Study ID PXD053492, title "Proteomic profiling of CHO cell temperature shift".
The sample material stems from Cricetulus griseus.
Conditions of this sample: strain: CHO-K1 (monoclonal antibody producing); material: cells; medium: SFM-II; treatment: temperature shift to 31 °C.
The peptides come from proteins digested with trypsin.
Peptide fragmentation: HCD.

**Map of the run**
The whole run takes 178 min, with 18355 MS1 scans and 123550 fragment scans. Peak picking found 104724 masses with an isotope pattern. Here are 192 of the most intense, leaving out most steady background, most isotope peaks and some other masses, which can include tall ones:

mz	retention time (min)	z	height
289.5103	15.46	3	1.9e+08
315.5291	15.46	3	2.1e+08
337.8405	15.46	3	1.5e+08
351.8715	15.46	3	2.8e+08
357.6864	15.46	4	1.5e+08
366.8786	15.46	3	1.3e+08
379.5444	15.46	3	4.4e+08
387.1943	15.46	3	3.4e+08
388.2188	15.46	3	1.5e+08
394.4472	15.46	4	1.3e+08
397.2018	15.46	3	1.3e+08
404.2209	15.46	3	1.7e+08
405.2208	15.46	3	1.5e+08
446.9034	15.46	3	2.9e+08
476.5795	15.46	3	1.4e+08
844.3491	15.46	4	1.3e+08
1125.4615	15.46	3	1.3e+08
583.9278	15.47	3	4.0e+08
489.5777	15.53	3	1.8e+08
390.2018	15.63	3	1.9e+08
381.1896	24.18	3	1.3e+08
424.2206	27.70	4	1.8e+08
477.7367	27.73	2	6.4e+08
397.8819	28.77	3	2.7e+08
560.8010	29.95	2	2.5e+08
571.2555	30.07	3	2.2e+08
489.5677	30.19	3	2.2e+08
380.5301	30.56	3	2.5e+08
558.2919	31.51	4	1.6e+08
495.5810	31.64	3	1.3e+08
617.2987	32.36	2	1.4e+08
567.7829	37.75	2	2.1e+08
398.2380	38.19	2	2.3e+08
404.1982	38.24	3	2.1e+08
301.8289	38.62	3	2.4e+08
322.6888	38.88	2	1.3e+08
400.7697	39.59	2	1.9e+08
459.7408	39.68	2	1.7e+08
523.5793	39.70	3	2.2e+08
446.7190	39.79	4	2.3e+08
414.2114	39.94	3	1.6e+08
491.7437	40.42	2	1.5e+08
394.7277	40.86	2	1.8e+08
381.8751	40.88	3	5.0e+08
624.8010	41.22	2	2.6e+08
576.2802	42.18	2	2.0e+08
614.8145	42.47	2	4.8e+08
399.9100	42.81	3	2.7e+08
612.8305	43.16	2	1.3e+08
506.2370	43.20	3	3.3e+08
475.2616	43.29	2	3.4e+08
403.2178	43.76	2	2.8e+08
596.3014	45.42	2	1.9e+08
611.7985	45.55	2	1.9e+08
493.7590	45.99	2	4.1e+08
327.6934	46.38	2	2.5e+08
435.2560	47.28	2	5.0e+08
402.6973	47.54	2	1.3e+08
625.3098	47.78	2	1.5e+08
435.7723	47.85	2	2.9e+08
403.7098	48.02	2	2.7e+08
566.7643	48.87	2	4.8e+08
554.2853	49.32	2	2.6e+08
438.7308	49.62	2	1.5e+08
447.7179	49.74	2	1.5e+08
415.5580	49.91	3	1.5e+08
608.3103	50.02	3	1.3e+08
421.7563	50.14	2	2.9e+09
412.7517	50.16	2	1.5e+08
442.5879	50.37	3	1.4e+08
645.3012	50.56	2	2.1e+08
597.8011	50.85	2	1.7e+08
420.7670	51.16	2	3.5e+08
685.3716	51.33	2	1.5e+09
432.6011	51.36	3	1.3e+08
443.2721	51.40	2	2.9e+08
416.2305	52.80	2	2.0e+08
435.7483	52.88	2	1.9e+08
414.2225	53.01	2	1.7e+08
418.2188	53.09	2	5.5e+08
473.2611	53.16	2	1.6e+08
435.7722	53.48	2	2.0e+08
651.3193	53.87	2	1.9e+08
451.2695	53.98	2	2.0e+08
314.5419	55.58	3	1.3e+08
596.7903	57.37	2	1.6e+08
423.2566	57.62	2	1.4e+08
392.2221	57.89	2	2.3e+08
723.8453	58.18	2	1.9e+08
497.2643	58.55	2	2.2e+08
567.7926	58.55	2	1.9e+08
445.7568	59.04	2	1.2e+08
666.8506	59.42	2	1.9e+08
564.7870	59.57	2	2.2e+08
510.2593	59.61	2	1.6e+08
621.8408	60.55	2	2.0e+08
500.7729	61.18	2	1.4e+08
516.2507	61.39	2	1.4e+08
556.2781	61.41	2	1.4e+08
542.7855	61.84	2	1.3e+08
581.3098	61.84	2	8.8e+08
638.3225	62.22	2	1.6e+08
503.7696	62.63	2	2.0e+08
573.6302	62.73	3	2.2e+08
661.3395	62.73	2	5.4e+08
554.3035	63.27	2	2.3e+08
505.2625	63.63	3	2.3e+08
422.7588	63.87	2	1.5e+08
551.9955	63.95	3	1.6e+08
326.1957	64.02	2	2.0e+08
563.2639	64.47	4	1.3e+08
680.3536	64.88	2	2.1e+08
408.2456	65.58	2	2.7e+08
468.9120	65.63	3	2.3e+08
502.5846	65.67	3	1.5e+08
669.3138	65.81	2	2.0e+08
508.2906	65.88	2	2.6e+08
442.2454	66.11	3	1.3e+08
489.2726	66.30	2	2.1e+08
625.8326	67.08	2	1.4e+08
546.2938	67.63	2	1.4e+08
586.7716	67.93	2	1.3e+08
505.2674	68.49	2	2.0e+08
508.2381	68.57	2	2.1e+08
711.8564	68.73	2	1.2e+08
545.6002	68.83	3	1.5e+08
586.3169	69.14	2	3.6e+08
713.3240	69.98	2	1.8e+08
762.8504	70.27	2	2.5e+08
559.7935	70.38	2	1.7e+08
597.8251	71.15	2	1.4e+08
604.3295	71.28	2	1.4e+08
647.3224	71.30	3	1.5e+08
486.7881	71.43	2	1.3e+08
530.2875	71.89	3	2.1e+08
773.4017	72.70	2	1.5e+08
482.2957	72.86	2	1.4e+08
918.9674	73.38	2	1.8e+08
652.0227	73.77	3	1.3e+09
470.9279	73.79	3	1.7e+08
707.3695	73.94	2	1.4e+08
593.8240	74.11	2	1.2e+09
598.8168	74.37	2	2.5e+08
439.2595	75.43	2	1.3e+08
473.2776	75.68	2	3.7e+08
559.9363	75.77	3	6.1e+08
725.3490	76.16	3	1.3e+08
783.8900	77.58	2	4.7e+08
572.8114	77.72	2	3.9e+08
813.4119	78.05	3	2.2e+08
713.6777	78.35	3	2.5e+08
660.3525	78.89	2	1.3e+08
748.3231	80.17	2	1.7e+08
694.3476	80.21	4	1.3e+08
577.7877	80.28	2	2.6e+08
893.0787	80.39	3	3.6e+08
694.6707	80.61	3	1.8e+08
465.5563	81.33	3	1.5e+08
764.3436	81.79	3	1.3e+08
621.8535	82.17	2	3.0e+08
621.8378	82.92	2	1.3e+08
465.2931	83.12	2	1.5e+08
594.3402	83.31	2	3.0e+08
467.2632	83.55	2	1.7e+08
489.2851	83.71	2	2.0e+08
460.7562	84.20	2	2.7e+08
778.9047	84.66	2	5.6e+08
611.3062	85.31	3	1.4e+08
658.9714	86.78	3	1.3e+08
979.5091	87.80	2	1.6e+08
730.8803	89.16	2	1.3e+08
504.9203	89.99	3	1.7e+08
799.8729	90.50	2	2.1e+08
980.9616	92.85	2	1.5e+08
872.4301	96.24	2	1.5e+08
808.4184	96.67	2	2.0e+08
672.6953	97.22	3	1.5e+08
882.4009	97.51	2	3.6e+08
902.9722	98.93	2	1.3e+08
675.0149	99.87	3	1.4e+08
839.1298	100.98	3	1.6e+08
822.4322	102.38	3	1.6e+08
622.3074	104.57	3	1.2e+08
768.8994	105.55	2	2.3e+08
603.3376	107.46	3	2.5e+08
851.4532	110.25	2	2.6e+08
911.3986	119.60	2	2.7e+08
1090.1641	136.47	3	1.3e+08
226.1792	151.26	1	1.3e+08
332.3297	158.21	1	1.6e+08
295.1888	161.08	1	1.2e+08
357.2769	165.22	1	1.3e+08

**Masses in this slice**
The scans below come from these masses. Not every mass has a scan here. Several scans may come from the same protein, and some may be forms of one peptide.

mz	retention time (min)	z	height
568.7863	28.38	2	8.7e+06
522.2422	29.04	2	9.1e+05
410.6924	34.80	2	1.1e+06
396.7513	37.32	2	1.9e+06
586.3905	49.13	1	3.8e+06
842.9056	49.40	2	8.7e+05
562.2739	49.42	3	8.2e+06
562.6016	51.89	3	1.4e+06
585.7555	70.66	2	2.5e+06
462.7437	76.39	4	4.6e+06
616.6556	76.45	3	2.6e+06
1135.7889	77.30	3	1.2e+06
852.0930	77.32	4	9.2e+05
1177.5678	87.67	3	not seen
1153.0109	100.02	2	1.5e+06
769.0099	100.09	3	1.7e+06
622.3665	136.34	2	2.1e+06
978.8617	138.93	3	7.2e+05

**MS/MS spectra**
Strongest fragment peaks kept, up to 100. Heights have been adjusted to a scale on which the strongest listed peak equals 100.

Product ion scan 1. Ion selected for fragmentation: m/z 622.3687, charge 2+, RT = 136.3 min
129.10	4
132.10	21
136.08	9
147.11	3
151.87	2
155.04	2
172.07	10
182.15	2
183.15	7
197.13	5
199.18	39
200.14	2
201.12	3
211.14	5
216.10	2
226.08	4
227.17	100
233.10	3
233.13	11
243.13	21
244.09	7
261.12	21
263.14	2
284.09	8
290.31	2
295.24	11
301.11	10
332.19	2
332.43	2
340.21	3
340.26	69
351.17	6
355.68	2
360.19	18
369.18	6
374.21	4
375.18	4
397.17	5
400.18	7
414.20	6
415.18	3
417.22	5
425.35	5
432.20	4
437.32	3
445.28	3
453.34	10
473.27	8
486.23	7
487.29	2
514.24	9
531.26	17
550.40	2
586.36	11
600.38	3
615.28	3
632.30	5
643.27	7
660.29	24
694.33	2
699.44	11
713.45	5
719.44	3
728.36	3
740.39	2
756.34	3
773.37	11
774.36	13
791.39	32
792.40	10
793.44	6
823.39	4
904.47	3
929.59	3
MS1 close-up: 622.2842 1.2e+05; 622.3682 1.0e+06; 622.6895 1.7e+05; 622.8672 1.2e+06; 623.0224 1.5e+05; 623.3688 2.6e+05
Hits:
1. ILLLPYVGNEL (prob. 99%)
Peaks accounted for:
227.17  b2
340.26  b3
199.18  a2
791.39  y7
660.29  int. PYVGNE
243.13  y2-H2O
261.12  int. PY
132.10  y1
360.19  int. PYV
774.36  y7-NH3
233.13  int. PY-CO
773.37  y7-H2O
301.11  int. GNE
172.07  int. GN
453.34  b4
136.08  imm. Y
473.27  int. LPYV
244.09  int. NE
183.15  int. LP-CO
400.18  int. VGNE
414.20  y4-H2O
713.45  b6
211.14  int. LP
425.35  a4
432.20  y4
226.08  int. NE-H2O
375.18  y3
415.18  y4-NH3
904.47  y8
694.33  y6
487.29  int. LLPY
216.10  int. NE-CO
550.40  b5

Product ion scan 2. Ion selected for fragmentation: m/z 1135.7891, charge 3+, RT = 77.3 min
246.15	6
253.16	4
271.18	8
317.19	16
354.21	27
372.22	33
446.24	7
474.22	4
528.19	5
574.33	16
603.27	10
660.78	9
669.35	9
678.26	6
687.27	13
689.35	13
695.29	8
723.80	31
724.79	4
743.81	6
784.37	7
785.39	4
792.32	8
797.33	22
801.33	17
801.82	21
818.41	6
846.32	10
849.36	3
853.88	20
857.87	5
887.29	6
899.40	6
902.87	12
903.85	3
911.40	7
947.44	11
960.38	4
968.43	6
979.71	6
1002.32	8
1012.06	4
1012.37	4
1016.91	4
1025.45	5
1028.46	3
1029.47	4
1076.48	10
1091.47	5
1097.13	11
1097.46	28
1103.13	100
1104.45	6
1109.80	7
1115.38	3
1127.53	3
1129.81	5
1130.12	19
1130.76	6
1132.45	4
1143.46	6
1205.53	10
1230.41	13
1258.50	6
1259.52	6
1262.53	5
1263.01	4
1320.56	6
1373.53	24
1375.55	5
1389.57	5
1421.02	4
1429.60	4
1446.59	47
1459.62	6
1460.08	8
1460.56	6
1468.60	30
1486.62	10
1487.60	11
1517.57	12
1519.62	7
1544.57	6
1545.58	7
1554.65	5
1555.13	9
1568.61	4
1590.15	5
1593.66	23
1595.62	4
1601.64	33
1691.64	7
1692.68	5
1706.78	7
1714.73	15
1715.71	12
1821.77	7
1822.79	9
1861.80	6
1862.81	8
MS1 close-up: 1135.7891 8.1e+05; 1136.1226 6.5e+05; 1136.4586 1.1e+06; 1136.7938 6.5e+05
Hits:
1. KAATPAEDDEDDDIDLFGS[Phospho]DEEEEDKEAAR (prob. 99%)
Peaks accounted for:
1103.13  prec-H3PO4+++
1446.59  y13-H3PO4
372.22  b4
1601.64  b15
723.80  y13-H3PO4++
1468.60  b14-H2O
354.21  b4-H2O
1373.53  b13
1593.66  y14-H3PO4
797.33  y14-H3PO4++
853.88  y15-H3PO4++
1130.12  prec-NH3+++
801.33  b15++
574.33  y5
317.19  y3
1714.73  b16
689.35  y6
687.27  b13++
902.87  y15++
1517.57  y26++
947.44  y8
603.27  y10++
1205.53  y10
846.32  y14++
1486.62  b14
1076.48  y9
660.78  y11++
669.35  b7
695.29  y12-H3PO4++
1862.81  b17 isotope
271.18  b3
792.32  b15-H2O++
911.40  y16-H3PO4++
1545.58  y13 isotope
1821.77  y16-H3PO4
1706.78  y15-H3PO4
446.24  y4
784.37  b8
1691.64  y14
899.40  b9
1258.50  b12
743.81  b14++
1320.56  y11
1861.80  b17
678.26  b13-H2O++
818.41  y7
1544.57  y13
1460.56  y25-NH3++
246.15  y2
1143.46  b11
528.19  int. PAEDD
1262.53  y22-H3PO4++
1389.57  y12-H3PO4
857.87  b16++
1025.45  y18-H3PO4++
1554.65  y28-H3PO4++
1590.15  y29-H3PO4++
474.22  y8++
1016.91  y17++
1029.47  b10 isotope
960.38  y16++
253.16  b3-H2O
849.36  b16-NH3++
1028.46  b10

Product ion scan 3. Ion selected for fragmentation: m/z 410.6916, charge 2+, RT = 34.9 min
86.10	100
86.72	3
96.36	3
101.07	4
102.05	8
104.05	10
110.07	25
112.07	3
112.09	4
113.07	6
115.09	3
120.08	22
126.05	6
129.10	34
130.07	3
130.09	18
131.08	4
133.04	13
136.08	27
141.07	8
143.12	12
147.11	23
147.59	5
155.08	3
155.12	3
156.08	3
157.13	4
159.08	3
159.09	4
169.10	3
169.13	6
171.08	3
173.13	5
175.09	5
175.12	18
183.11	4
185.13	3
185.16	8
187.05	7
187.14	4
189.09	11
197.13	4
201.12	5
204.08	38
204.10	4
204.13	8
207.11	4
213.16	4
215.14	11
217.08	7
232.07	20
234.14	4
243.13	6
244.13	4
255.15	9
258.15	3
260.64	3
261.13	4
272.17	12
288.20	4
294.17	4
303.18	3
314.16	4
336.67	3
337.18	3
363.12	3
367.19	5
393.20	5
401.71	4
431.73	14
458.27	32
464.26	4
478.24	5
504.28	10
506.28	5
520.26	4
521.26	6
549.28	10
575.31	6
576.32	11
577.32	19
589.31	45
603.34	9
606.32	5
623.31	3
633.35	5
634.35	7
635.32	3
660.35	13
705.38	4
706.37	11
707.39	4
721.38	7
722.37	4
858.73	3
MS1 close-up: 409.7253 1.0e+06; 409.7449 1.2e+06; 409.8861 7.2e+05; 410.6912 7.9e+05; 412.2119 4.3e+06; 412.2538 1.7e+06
Hits:
1. C[Carbamidomethyl]AMSVPR (prob. 99%)
Peaks accounted for:
589.31  y5
204.08  a2
458.27  y4
232.07  b2
175.12  y1
133.04  a1
660.35  y6
272.17  y2
104.05  imm. M
255.15  y2-NH3
112.09  imm. R-NH3
363.12  b3

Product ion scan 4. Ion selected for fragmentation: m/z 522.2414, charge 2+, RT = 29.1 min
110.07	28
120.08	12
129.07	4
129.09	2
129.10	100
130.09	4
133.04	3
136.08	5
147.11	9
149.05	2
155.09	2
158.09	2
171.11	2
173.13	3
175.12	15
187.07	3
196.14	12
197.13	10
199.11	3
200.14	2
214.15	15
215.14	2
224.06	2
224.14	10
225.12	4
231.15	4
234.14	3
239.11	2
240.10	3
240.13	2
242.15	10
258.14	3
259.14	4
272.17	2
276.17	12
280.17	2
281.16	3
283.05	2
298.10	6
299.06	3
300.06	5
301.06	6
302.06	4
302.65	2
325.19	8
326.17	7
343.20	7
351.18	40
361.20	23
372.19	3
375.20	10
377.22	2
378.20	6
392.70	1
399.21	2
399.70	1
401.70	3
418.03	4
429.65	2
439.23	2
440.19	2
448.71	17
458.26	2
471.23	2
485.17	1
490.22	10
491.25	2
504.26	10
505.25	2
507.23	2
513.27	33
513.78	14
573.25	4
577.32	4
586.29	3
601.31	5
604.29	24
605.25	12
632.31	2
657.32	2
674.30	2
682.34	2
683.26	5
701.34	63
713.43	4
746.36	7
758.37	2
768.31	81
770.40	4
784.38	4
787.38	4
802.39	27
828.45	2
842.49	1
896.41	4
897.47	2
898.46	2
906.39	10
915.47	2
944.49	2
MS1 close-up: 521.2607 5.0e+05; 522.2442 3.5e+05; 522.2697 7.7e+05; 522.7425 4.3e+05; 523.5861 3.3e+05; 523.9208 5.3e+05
Hits:
1. FKYDDAER (prob. 99%)
Peaks accounted for:
768.31  y6
448.71  y7++
175.12  y1
276.17  b2
120.08  imm. F
605.25  y5
490.22  y4
375.20  y3
136.08  imm. Y
259.14  b2-NH3
896.41  y7
158.09  y1-NH3
440.19  y7-NH3++
439.23  b3
Likely co-fragmented peptide: QLTPPEGSSK (2+, m/z 522.27): y1 147.11, y2 234.14, b2 242.15, b3 343.20, y4 378.20, y6 604.29, y7 701.34, y8 802.39

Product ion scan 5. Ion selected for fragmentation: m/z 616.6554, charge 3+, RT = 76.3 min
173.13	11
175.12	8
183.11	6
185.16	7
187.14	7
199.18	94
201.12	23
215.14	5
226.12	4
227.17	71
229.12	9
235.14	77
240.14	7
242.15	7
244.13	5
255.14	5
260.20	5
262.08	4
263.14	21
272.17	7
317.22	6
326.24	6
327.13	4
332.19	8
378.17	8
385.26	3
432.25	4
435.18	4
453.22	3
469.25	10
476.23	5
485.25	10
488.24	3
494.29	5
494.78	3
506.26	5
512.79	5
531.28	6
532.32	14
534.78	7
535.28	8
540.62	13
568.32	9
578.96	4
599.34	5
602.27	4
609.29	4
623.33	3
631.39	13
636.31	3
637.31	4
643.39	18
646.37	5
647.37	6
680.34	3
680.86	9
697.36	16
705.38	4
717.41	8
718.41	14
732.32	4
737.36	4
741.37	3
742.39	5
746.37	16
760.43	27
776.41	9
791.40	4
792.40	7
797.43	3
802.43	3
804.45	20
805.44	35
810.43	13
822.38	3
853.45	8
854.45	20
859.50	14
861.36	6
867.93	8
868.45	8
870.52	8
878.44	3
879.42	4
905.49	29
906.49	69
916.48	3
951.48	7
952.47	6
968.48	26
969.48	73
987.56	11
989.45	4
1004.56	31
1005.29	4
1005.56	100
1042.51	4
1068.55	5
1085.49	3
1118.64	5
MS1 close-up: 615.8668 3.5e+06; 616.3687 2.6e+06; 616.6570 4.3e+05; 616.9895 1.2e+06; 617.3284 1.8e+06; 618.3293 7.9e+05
Hits:
1. LDKMDEEKVEVFLPR (prob. 99%)
Peaks accounted for:
760.43  y6
201.12  a2
746.37  y12++
859.50  y7
532.32  y4
631.39  y5
540.62  y13+++
810.43  y13++
680.86  y11++
229.12  b2
175.12  y1
867.93  y14++
272.17  y2
861.36  b7
255.14  y2-NH3
732.32  b6
737.36  y12-H2O++
578.96  y14+++
609.29  b10++
989.45  b8
623.33  y10++
385.26  y3
Likely co-fragmented peptide: LIVTSATLDAVK (2+, m/z 615.87): b2 227.17, y3 317.22, b3 326.24, y6 646.37, y7 717.41, y8 804.45, y9 905.49, y10 1004.56

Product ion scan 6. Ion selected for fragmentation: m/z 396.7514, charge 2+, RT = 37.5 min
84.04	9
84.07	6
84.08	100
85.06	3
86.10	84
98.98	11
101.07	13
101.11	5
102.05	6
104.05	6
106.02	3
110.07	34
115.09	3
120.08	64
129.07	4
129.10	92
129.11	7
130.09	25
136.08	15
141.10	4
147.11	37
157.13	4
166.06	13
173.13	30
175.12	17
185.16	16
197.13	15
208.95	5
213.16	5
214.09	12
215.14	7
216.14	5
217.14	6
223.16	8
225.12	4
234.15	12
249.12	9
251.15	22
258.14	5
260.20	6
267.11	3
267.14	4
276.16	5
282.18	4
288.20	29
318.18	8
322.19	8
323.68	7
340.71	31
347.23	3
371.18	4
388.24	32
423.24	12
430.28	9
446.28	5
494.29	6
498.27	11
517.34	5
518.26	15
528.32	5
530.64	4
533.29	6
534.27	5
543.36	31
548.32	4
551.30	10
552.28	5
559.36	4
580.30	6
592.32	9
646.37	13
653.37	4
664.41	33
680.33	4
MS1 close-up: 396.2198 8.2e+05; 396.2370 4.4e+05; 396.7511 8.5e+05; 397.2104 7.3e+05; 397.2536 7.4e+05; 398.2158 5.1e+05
Hits:
1. KGLFLSK (prob. 95%)
Peaks accounted for:
84.08  imm. K-NH3
129.10  y1-H2O
86.10  imm. L/I
120.08  imm. F
147.11  y1
664.41  y6
388.24  prec-NH3++
130.09  y1-NH3
234.15  y2
318.18  int. GLF
494.29  y4
216.14  y2-H2O
446.28  b4
101.11  a1
282.18  b3-NH3
559.36  b5
347.23  y3

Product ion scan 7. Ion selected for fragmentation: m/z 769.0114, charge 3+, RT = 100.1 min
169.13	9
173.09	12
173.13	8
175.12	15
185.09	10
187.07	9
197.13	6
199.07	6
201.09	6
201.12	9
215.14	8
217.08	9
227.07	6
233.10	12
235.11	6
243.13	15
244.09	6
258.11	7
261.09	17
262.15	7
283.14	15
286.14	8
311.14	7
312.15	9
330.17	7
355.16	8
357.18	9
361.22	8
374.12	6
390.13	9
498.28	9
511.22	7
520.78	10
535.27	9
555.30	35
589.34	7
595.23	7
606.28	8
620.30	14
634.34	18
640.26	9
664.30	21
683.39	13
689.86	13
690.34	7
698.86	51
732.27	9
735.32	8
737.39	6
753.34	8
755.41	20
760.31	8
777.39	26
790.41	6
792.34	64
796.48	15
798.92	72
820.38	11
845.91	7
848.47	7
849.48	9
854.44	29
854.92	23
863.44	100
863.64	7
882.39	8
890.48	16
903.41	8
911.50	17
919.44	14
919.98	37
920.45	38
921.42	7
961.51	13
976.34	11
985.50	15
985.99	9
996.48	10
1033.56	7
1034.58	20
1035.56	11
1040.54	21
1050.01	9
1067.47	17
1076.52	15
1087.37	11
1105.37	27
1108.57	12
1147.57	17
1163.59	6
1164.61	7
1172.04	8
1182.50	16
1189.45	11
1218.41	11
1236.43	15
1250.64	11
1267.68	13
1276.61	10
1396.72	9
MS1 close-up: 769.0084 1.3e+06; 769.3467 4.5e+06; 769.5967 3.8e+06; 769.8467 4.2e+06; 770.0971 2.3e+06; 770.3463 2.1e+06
Hits:
1. FYEAELEQLDFQGDTEQSR (prob. 90%)
Peaks accounted for:
792.34  y7
1067.47  y9
1182.50  y10
283.14  a2
175.12  y1
620.30  y5
640.26  b5
753.34  b6
882.39  b7
735.32  y6
311.14  b2
262.15  y2
511.22  b4
Likely co-fragmented peptide: ATEDGEEDEEMIESIENLEDLKGHSVR (4+, m/z 769.35): b2 173.09, y3 361.22, y5 555.30, y6 683.39, b7 732.27, y7 796.48, y8 911.50, b9 976.34, y9 1040.54, y11 1267.68, y12 1396.72

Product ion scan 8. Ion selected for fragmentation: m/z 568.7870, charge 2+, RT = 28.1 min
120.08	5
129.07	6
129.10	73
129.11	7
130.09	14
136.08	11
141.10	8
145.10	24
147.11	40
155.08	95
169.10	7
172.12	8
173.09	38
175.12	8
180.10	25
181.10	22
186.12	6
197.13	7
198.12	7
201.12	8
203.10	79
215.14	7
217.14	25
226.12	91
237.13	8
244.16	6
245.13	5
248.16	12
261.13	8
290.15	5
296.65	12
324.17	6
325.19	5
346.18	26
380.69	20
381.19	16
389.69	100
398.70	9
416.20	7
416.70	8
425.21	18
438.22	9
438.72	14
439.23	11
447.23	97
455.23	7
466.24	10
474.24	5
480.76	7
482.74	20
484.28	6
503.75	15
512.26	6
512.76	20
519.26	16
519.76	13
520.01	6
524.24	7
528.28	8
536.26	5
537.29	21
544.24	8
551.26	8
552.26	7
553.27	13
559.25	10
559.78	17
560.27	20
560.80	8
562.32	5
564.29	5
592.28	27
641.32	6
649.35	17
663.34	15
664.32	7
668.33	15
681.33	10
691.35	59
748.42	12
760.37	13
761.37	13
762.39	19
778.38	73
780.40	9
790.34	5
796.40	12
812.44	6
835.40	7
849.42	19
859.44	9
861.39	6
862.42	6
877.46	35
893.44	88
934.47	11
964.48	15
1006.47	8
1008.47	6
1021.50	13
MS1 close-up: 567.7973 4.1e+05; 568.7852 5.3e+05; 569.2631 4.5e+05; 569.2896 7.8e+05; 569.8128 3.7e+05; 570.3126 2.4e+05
Hits:
1. ATAPQTQHVSP (prob. 99%)
Peaks accounted for:
389.69  y7-H2O++
447.23  y8++
155.08  b2-H2O
226.12  b3-H2O
893.44  y8
203.10  y2
778.38  y7-H2O
691.35  int. PQTQHV
173.09  b2
592.28  int. PQTQH
145.10  a2
560.27  prec-NH3++
482.74  y9++
559.78  prec-H2O++
668.33  y6
964.48  y9
438.72  y8-NH3++
1021.50  b10
796.40  y7
439.23  y4
934.47  b9
466.24  int. TQHV
438.22  y8-H2O++
398.70  y7++
237.13  int. HV
141.10  int. AP-CO
169.10  int. AP
835.40  b8
324.17  int. HVS
474.24  y9-NH3++

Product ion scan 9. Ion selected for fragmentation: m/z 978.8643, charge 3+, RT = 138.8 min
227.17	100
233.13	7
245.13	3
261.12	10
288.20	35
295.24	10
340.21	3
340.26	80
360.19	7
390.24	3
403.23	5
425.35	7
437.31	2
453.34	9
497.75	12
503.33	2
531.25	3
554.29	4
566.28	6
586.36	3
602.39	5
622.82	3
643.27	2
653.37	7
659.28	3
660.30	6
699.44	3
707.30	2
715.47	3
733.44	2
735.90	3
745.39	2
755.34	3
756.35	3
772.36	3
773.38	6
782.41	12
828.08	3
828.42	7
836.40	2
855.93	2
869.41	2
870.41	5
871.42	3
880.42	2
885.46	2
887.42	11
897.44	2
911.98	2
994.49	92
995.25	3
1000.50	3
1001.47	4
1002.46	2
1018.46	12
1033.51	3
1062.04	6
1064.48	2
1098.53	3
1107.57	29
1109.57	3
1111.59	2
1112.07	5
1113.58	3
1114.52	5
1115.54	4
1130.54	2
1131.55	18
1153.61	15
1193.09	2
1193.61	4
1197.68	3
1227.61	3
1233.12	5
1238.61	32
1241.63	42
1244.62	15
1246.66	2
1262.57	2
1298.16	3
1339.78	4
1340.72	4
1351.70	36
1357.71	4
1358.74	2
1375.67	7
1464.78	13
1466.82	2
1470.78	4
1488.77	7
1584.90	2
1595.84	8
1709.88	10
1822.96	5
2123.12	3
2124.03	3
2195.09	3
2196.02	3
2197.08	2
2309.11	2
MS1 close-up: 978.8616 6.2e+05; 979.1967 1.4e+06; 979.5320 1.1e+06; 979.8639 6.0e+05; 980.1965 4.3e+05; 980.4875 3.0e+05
Compared with scan 1, this peptide measures about 1690.85 Da heavier. Shared peaks include scan 1's b2, b3 and b4. Moved by the same mass: that scan's y1 to 1822.96 (y15 here).
Hits:
1. ILLLPYVGNELNMIIMLPDEHIDLR (prob. 99%)
Peaks accounted for:
227.17  b2
994.49  y8
340.26  b3
1241.63  y21++
1351.70  y11
288.20  y2
1238.61  y10
1107.57  y9
1464.78  y12
782.41  y6
497.75  y8++
1709.88  y14
261.12  int. PY
453.34  b4
1595.84  y13
360.19  int. PYV
425.35  a4
653.37  y5
233.13  int. PY-CO
1062.04  y18++
660.30  int. PYVGNE
403.23  y3
1822.96  y15
1233.12  y21-NH3++
554.29  y9++
1470.78  b13
1339.78  b12
1298.16  y22++
531.25  int. PYVGN
1033.51  y17++
245.13  int. MI
897.44  y7
911.98  y15++
437.31  int. LLLP
707.30  int. PDEHID
1193.09  y20++
880.42  y7-NH3

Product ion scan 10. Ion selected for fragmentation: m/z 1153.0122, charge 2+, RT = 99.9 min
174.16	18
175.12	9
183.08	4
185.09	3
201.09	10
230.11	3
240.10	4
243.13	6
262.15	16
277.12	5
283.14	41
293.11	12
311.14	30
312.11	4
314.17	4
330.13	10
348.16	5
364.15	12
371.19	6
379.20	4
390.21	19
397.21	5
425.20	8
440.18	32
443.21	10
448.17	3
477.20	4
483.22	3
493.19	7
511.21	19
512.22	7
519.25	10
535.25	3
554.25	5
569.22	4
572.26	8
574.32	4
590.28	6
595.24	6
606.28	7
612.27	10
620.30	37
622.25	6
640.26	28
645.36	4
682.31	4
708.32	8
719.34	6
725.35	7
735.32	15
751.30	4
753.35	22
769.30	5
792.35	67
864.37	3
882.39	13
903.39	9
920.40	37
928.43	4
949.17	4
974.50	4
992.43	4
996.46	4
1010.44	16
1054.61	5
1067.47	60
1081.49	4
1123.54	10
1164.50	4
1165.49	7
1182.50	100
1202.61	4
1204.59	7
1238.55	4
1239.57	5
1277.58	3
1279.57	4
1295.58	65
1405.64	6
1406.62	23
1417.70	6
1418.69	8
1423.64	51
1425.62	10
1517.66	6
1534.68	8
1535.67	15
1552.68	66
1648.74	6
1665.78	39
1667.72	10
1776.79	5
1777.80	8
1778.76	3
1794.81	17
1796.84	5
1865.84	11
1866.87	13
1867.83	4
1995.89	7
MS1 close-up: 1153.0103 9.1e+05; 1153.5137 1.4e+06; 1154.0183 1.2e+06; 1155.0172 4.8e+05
The same neutral mass as scan 7, at another charge and at about the same time. The peaks in common include that scan's b7, y1, y2, y5, y6, y7, y9 and y10.
Hits:
1. FYEAELEQLDFQGDTEQSR (prob. 99%)
Peaks accounted for:
1182.50  y10
792.35  y7
1552.68  y13
1295.58  y11
1067.47  y9
1423.64  y12
283.14  a2
1665.78  y14
920.40  y8
620.30  y5
440.18  b3
311.14  b2
640.26  b5
1406.62  y12-NH3
753.35  b6
390.21  y3
511.21  b4
1794.81  y15
262.15  y2
1010.44  b8
1535.67  y13-NH3
735.32  y6
882.39  b7
293.11  int. YE
364.15  int. YEA
1865.84  y16
1123.54  b9
1667.72  b14-H2O
201.09  int. EA
519.25  y4
612.27  a5
330.13  int. EAE
443.21  int. EAEL
175.12  y1
1777.80  y15-H2O isotope
1534.68  y13-H2O
493.19  int. YEAE
725.35  a6
1648.74  y14-NH3
1405.64  y12-H2O
371.19  int. LEQ
622.25  b5-H2O
243.13  int. EL
1776.79  y15-H2O
314.17  int. AEL
183.08  int. EA-H2O
1164.50  y10-H2O
1238.55  b10
992.43  b8-H2O
1277.58  y11-H2O
483.22  a4
864.37  b7-H2O

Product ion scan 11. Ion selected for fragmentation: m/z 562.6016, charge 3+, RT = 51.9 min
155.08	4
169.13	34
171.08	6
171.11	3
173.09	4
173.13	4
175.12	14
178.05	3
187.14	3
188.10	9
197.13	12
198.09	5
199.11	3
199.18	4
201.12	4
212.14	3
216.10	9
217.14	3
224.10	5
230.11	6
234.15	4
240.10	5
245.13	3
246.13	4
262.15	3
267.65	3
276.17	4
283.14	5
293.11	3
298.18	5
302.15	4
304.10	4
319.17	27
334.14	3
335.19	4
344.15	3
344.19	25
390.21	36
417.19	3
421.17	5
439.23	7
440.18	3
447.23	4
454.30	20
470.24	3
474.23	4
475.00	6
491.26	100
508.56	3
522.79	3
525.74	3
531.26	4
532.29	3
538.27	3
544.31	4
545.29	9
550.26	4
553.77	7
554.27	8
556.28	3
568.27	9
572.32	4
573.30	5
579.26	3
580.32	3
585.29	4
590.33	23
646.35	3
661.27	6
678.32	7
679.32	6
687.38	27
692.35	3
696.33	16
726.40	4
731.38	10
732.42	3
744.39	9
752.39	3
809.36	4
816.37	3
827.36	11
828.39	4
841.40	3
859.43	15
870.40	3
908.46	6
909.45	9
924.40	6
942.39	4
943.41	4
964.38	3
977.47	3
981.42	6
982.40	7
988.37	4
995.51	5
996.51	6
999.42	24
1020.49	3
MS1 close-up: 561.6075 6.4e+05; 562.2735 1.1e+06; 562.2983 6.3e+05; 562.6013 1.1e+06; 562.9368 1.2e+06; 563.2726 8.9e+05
Hits:
1. KFYEQMN[Deamidated]GPVTAGSR (prob. 99%)
Peaks accounted for:
491.26  y5
390.21  y4
169.13  int. PV-CO
319.17  y3
687.38  y7
344.19  y7++
999.42  b8
590.33  y6
696.33  b5
859.43  y9
175.12  y1
197.13  int. PV
827.36  b6
216.10  int. AGS
744.39  y8
568.27  b4
439.23  b3
678.32  b5-H2O
982.40  b8-NH3
679.32  b5-NH3
230.11  int. TAG
924.40  b7-H2O
981.42  b8-H2O
198.09  int. AGS-H2O
573.30  y6-NH3
298.18  int. PVT
335.19  y7-H2O++
173.09  int. TA
155.08  int. GP
572.32  y6-H2O
201.12  int. VT
726.40  y8-H2O
246.13  y5++
302.15  y3-NH3
474.23  y5-NH3
942.39  b7
550.26  b4-H2O
276.17  b2
809.36  b6-H2O
304.10  int. MN[Deamidated]G
173.13  int. VT-CO
440.18  int. FYE
262.15  y2
245.13  y2-NH3
293.11  int. YE

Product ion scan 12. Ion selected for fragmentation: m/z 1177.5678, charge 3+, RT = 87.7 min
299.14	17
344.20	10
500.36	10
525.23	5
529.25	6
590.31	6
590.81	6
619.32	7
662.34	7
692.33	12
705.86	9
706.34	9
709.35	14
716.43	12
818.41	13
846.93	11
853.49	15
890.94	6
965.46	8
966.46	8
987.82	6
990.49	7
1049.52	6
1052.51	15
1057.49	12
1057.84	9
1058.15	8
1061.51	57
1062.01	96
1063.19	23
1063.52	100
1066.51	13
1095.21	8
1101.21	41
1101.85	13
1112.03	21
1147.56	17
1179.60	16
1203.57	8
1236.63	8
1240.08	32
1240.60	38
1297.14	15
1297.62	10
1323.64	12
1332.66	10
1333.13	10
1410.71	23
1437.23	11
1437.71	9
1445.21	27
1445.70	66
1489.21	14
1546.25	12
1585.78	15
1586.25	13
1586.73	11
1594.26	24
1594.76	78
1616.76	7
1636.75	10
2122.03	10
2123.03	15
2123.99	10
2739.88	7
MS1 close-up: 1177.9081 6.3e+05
Hits:
1. VMLPNSPEALGQATPGTSSGPGASSGPGGDHSELIVR (prob. 90%)
Peaks accounted for:
1062.01  y23++ isotope
1594.76  y34++ isotope
1445.70  y31++ isotope
1061.51  y23++
1240.08  y27++
1445.21  y31++
1594.26  y34++
1410.71  y14
1063.19  y34+++
1112.03  y24++
299.14  int. PNS
1147.56  y25++
1179.60  y11
2123.03  y23 isotope
1585.78  y34-NH3++
853.49  y7
1052.51  y23-H2O++
818.41  y17++
1323.64  y13
716.43  y6
846.93  y18++
344.20  b3
2122.03  y23
500.36  y4
705.86  y14++
1236.63  y12
662.34  y13++
590.81  y11++ isotope
590.31  y11++
525.23  int. PNSPE

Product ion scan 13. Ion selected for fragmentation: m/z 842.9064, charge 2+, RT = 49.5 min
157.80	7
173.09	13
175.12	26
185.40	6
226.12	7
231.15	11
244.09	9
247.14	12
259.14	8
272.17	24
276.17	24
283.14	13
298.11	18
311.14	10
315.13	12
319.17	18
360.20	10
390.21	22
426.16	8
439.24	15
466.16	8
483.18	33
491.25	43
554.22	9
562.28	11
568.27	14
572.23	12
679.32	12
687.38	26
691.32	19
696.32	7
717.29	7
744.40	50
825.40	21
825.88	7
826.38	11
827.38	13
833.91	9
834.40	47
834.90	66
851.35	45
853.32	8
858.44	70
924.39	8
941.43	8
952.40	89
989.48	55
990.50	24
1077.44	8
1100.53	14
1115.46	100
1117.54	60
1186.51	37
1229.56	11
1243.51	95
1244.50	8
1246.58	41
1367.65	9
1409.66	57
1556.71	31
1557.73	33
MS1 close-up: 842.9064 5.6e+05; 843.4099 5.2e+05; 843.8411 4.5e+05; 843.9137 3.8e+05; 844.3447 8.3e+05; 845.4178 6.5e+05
Relative to scan 11, this peptide measures about 0.98 Da lighter. The peaks in common include that scan's b5, b6, y1, y3, y4, y5, y7 and y8. Shifted by that mass: that scan's b7 to 941.43, y9 to 858.44.
Hits:
1. KFYEQMNGPVTAGSR (prob. 99%)
Peaks accounted for:
858.44  y9
834.90  prec-NH3++ isotope
1117.54  y11
1409.66  y13
989.48  y10
744.40  y8
834.40  prec-NH3++
491.25  y5
1246.58  y12
1556.71  y14
175.12  y1
687.38  y7
276.17  b2
390.21  y4
319.17  y3
439.24  b3
1100.53  y11-NH3
568.27  b4
173.09  int. TA
827.38  b6
283.14  int. FY-CO
679.32  b5-NH3
1229.56  y12-NH3
311.14  int. FY
833.91  prec-H2O++
924.39  b7-NH3
941.43  b7
259.14  b2-NH3
696.32  b5

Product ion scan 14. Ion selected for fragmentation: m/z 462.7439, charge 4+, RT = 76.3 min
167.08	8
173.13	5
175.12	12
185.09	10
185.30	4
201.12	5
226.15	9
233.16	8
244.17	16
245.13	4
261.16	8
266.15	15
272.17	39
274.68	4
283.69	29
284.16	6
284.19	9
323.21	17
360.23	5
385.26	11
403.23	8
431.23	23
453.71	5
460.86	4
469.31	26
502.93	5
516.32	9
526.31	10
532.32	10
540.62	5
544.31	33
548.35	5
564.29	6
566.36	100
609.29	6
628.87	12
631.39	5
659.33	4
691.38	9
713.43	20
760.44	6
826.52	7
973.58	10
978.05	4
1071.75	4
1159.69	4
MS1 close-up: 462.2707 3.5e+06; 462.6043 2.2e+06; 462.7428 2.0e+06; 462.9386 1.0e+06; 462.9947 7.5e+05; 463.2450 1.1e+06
The same neutral mass as scan 5, in a different charge state and at about the same time. Recurring here: that scan's b10++, y1, y2, y3, y4, y5, y6 and y13+++.
Hits:
1. LDKMDEEKVEVFLPR (prob. 99%)
Peaks accounted for:
272.17  y2
175.12  y1
385.26  y3
532.32  y4
760.44  y6
609.29  b10++
201.12  a2
540.62  y13+++
631.39  y5

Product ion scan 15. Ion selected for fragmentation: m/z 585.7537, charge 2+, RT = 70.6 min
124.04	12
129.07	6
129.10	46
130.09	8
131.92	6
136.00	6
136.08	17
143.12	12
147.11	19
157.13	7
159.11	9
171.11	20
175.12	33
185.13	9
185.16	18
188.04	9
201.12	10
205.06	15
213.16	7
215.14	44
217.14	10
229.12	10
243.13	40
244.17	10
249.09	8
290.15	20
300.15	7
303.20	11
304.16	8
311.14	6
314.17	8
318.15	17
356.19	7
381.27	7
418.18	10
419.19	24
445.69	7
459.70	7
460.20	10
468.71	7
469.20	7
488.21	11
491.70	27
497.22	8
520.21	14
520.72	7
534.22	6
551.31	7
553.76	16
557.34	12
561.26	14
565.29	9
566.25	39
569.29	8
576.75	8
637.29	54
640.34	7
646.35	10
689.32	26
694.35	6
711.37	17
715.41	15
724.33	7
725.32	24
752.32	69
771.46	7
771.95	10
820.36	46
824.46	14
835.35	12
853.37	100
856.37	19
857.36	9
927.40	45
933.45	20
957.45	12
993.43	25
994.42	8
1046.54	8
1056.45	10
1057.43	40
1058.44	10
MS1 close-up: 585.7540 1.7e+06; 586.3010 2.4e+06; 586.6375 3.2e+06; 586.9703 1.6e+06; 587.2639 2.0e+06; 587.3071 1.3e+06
Hits:
1. LGM[Oxidation]TDAFEDR (prob. 99%)
Peaks accounted for:
853.37  y7
752.32  b7
637.29  y5
1057.43  y9
566.25  y4
175.12  y1
491.70  y8-H2O++
419.19  b4
171.11  b2
290.15  y2
318.15  b3
553.76  prec-CH4SO++
520.21  y9-H2O++
835.35  y7-H2O
143.12  a2
418.18  y7-H2O++
576.75  prec-H2O++
724.33  a7
534.22  b5
Likely co-fragmented peptide: LEAMC[Carbamidomethyl]FDGVK (2+, m/z 585.27): y1 147.11, b2 243.13, y3 303.20, b3 314.17, y5 565.29, y6 725.32, y7 856.37, y8 927.40, y9 1056.45

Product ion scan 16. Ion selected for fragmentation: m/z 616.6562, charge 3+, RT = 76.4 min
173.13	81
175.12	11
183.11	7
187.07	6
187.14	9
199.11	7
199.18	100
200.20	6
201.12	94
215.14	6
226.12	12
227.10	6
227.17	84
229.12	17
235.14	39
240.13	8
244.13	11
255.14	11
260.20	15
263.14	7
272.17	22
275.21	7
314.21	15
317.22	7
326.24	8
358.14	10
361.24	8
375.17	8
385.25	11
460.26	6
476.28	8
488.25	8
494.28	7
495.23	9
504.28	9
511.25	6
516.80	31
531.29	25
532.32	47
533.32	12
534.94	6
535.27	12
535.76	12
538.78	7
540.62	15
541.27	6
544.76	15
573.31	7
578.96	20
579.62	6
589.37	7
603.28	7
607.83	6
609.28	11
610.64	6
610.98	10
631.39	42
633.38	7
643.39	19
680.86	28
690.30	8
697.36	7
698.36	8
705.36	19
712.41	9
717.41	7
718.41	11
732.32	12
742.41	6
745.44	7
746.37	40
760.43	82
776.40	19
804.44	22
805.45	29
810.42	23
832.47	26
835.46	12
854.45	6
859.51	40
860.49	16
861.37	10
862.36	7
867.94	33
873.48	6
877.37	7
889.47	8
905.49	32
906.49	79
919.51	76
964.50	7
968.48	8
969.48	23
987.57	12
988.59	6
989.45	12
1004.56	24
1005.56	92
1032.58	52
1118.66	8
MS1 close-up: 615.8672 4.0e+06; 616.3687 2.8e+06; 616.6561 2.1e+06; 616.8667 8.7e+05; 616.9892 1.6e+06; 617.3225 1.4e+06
Same neutral mass as scan 14, at another charge and at about the same time. Shared peaks include that scan's b10++, y1, y2, y3, y4, y5, y6 and y13+++.
Hits:
1. LDKMDEEKVEVFLPR (prob. 99%)
Peaks accounted for:
201.12  a2
760.43  y6
532.32  y4
631.39  y5
859.51  y7
746.37  y12++
867.94  y14++
680.86  y11++
810.42  y13++
272.17  y2
578.96  y14+++
229.12  b2
540.62  y13+++
544.76  b9++
535.76  b9-H2O++
732.32  b6
989.45  b8
609.28  b10++
255.14  y2-NH3
385.25  y3
175.12  y1
861.37  b7
610.98  prec-NH3+++
495.23  b8++
375.17  int. DKM
488.25  b4
603.28  b5
460.26  a4
610.64  prec-H2O+++
Likely co-fragmented peptide: LIVTSATLDAVK (2+, m/z 615.87): b2 227.17, y3 317.22, b3 326.24, y7 717.41, y8 804.44, y9 905.49

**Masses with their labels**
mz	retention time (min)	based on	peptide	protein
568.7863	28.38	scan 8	ATAPQTQHVSP	Elongation factor 1-delta (A0A061IHT6)
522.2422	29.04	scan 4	FKYDDAER	Elongation factor 1-delta (A0A061IHT6)
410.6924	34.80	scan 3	C[Carbamidomethyl]AMSVPR	Serpin B6 (A0A8C2M7B0)
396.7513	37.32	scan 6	KGLFLSK	Serpin B6 (A0A8C2M7B0)
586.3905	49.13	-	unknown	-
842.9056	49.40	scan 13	KFYEQMNGPVTAGSR	Elongation factor 1-delta (A0A061IHT6)
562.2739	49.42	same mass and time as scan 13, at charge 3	KFYEQMNGPVTAGSR	Elongation factor 1-delta (A0A061IHT6)
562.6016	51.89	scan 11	KFYEQMN[Deamidated]GPVTAGSR	Elongation factor 1-delta (A0A061IHT6)
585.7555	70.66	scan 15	LGM[Oxidation]TDAFEDR	Serpin B6 (A0A8C2M7B0)
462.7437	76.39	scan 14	LDKMDEEKVEVFLPR	Serpin B6 (A0A8C2M7B0)
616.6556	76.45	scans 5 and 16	LDKMDEEKVEVFLPR	Serpin B6 (A0A8C2M7B0)
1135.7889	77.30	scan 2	KAATPAEDDEDDDIDLFGS[Phospho]DEEEEDKEAAR	Elongation factor 1-delta (A0A061IHT6)
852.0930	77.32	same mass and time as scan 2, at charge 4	KAATPAEDDEDDDIDLFGS[Phospho]DEEEEDKEAAR	Elongation factor 1-delta (A0A061IHT6)
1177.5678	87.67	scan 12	VMLPNSPEALGQATPGTSSGPGASSGPGGDHSELIVR	Elongation factor 1-delta (A0A061IHT6)
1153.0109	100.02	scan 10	FYEAELEQLDFQGDTEQSR	Serpin B6 (A0A8C2M7B0)
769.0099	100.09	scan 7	FYEAELEQLDFQGDTEQSR	Serpin B6 (A0A8C2M7B0)
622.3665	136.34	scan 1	ILLLPYVGNEL	Serpin B6 (A0A8C2M7B0)
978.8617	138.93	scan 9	ILLLPYVGNELNMIIMLPDEHIDLR	Serpin B6 (A0A8C2M7B0)

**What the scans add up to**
- Scans 1, 3, 5, 6, 7, 9, 10, 14, 15 and 16: 7 peptides of Serpin B6 (LOC100760352, A0A8C2M7B0). These scans cover residues 136-154, 241-265, 282-296, 312-321, 331-337 and 365-371 of its 399 residues.
- Scans 2, 4, 8, 11, 12 and 13: 5 peptides of Elongation factor 1-delta (H671_2g6374, A0A061IHT6). These scans cover residues 486-508, 536-572, 613-623 and 633-662 of its 770 residues.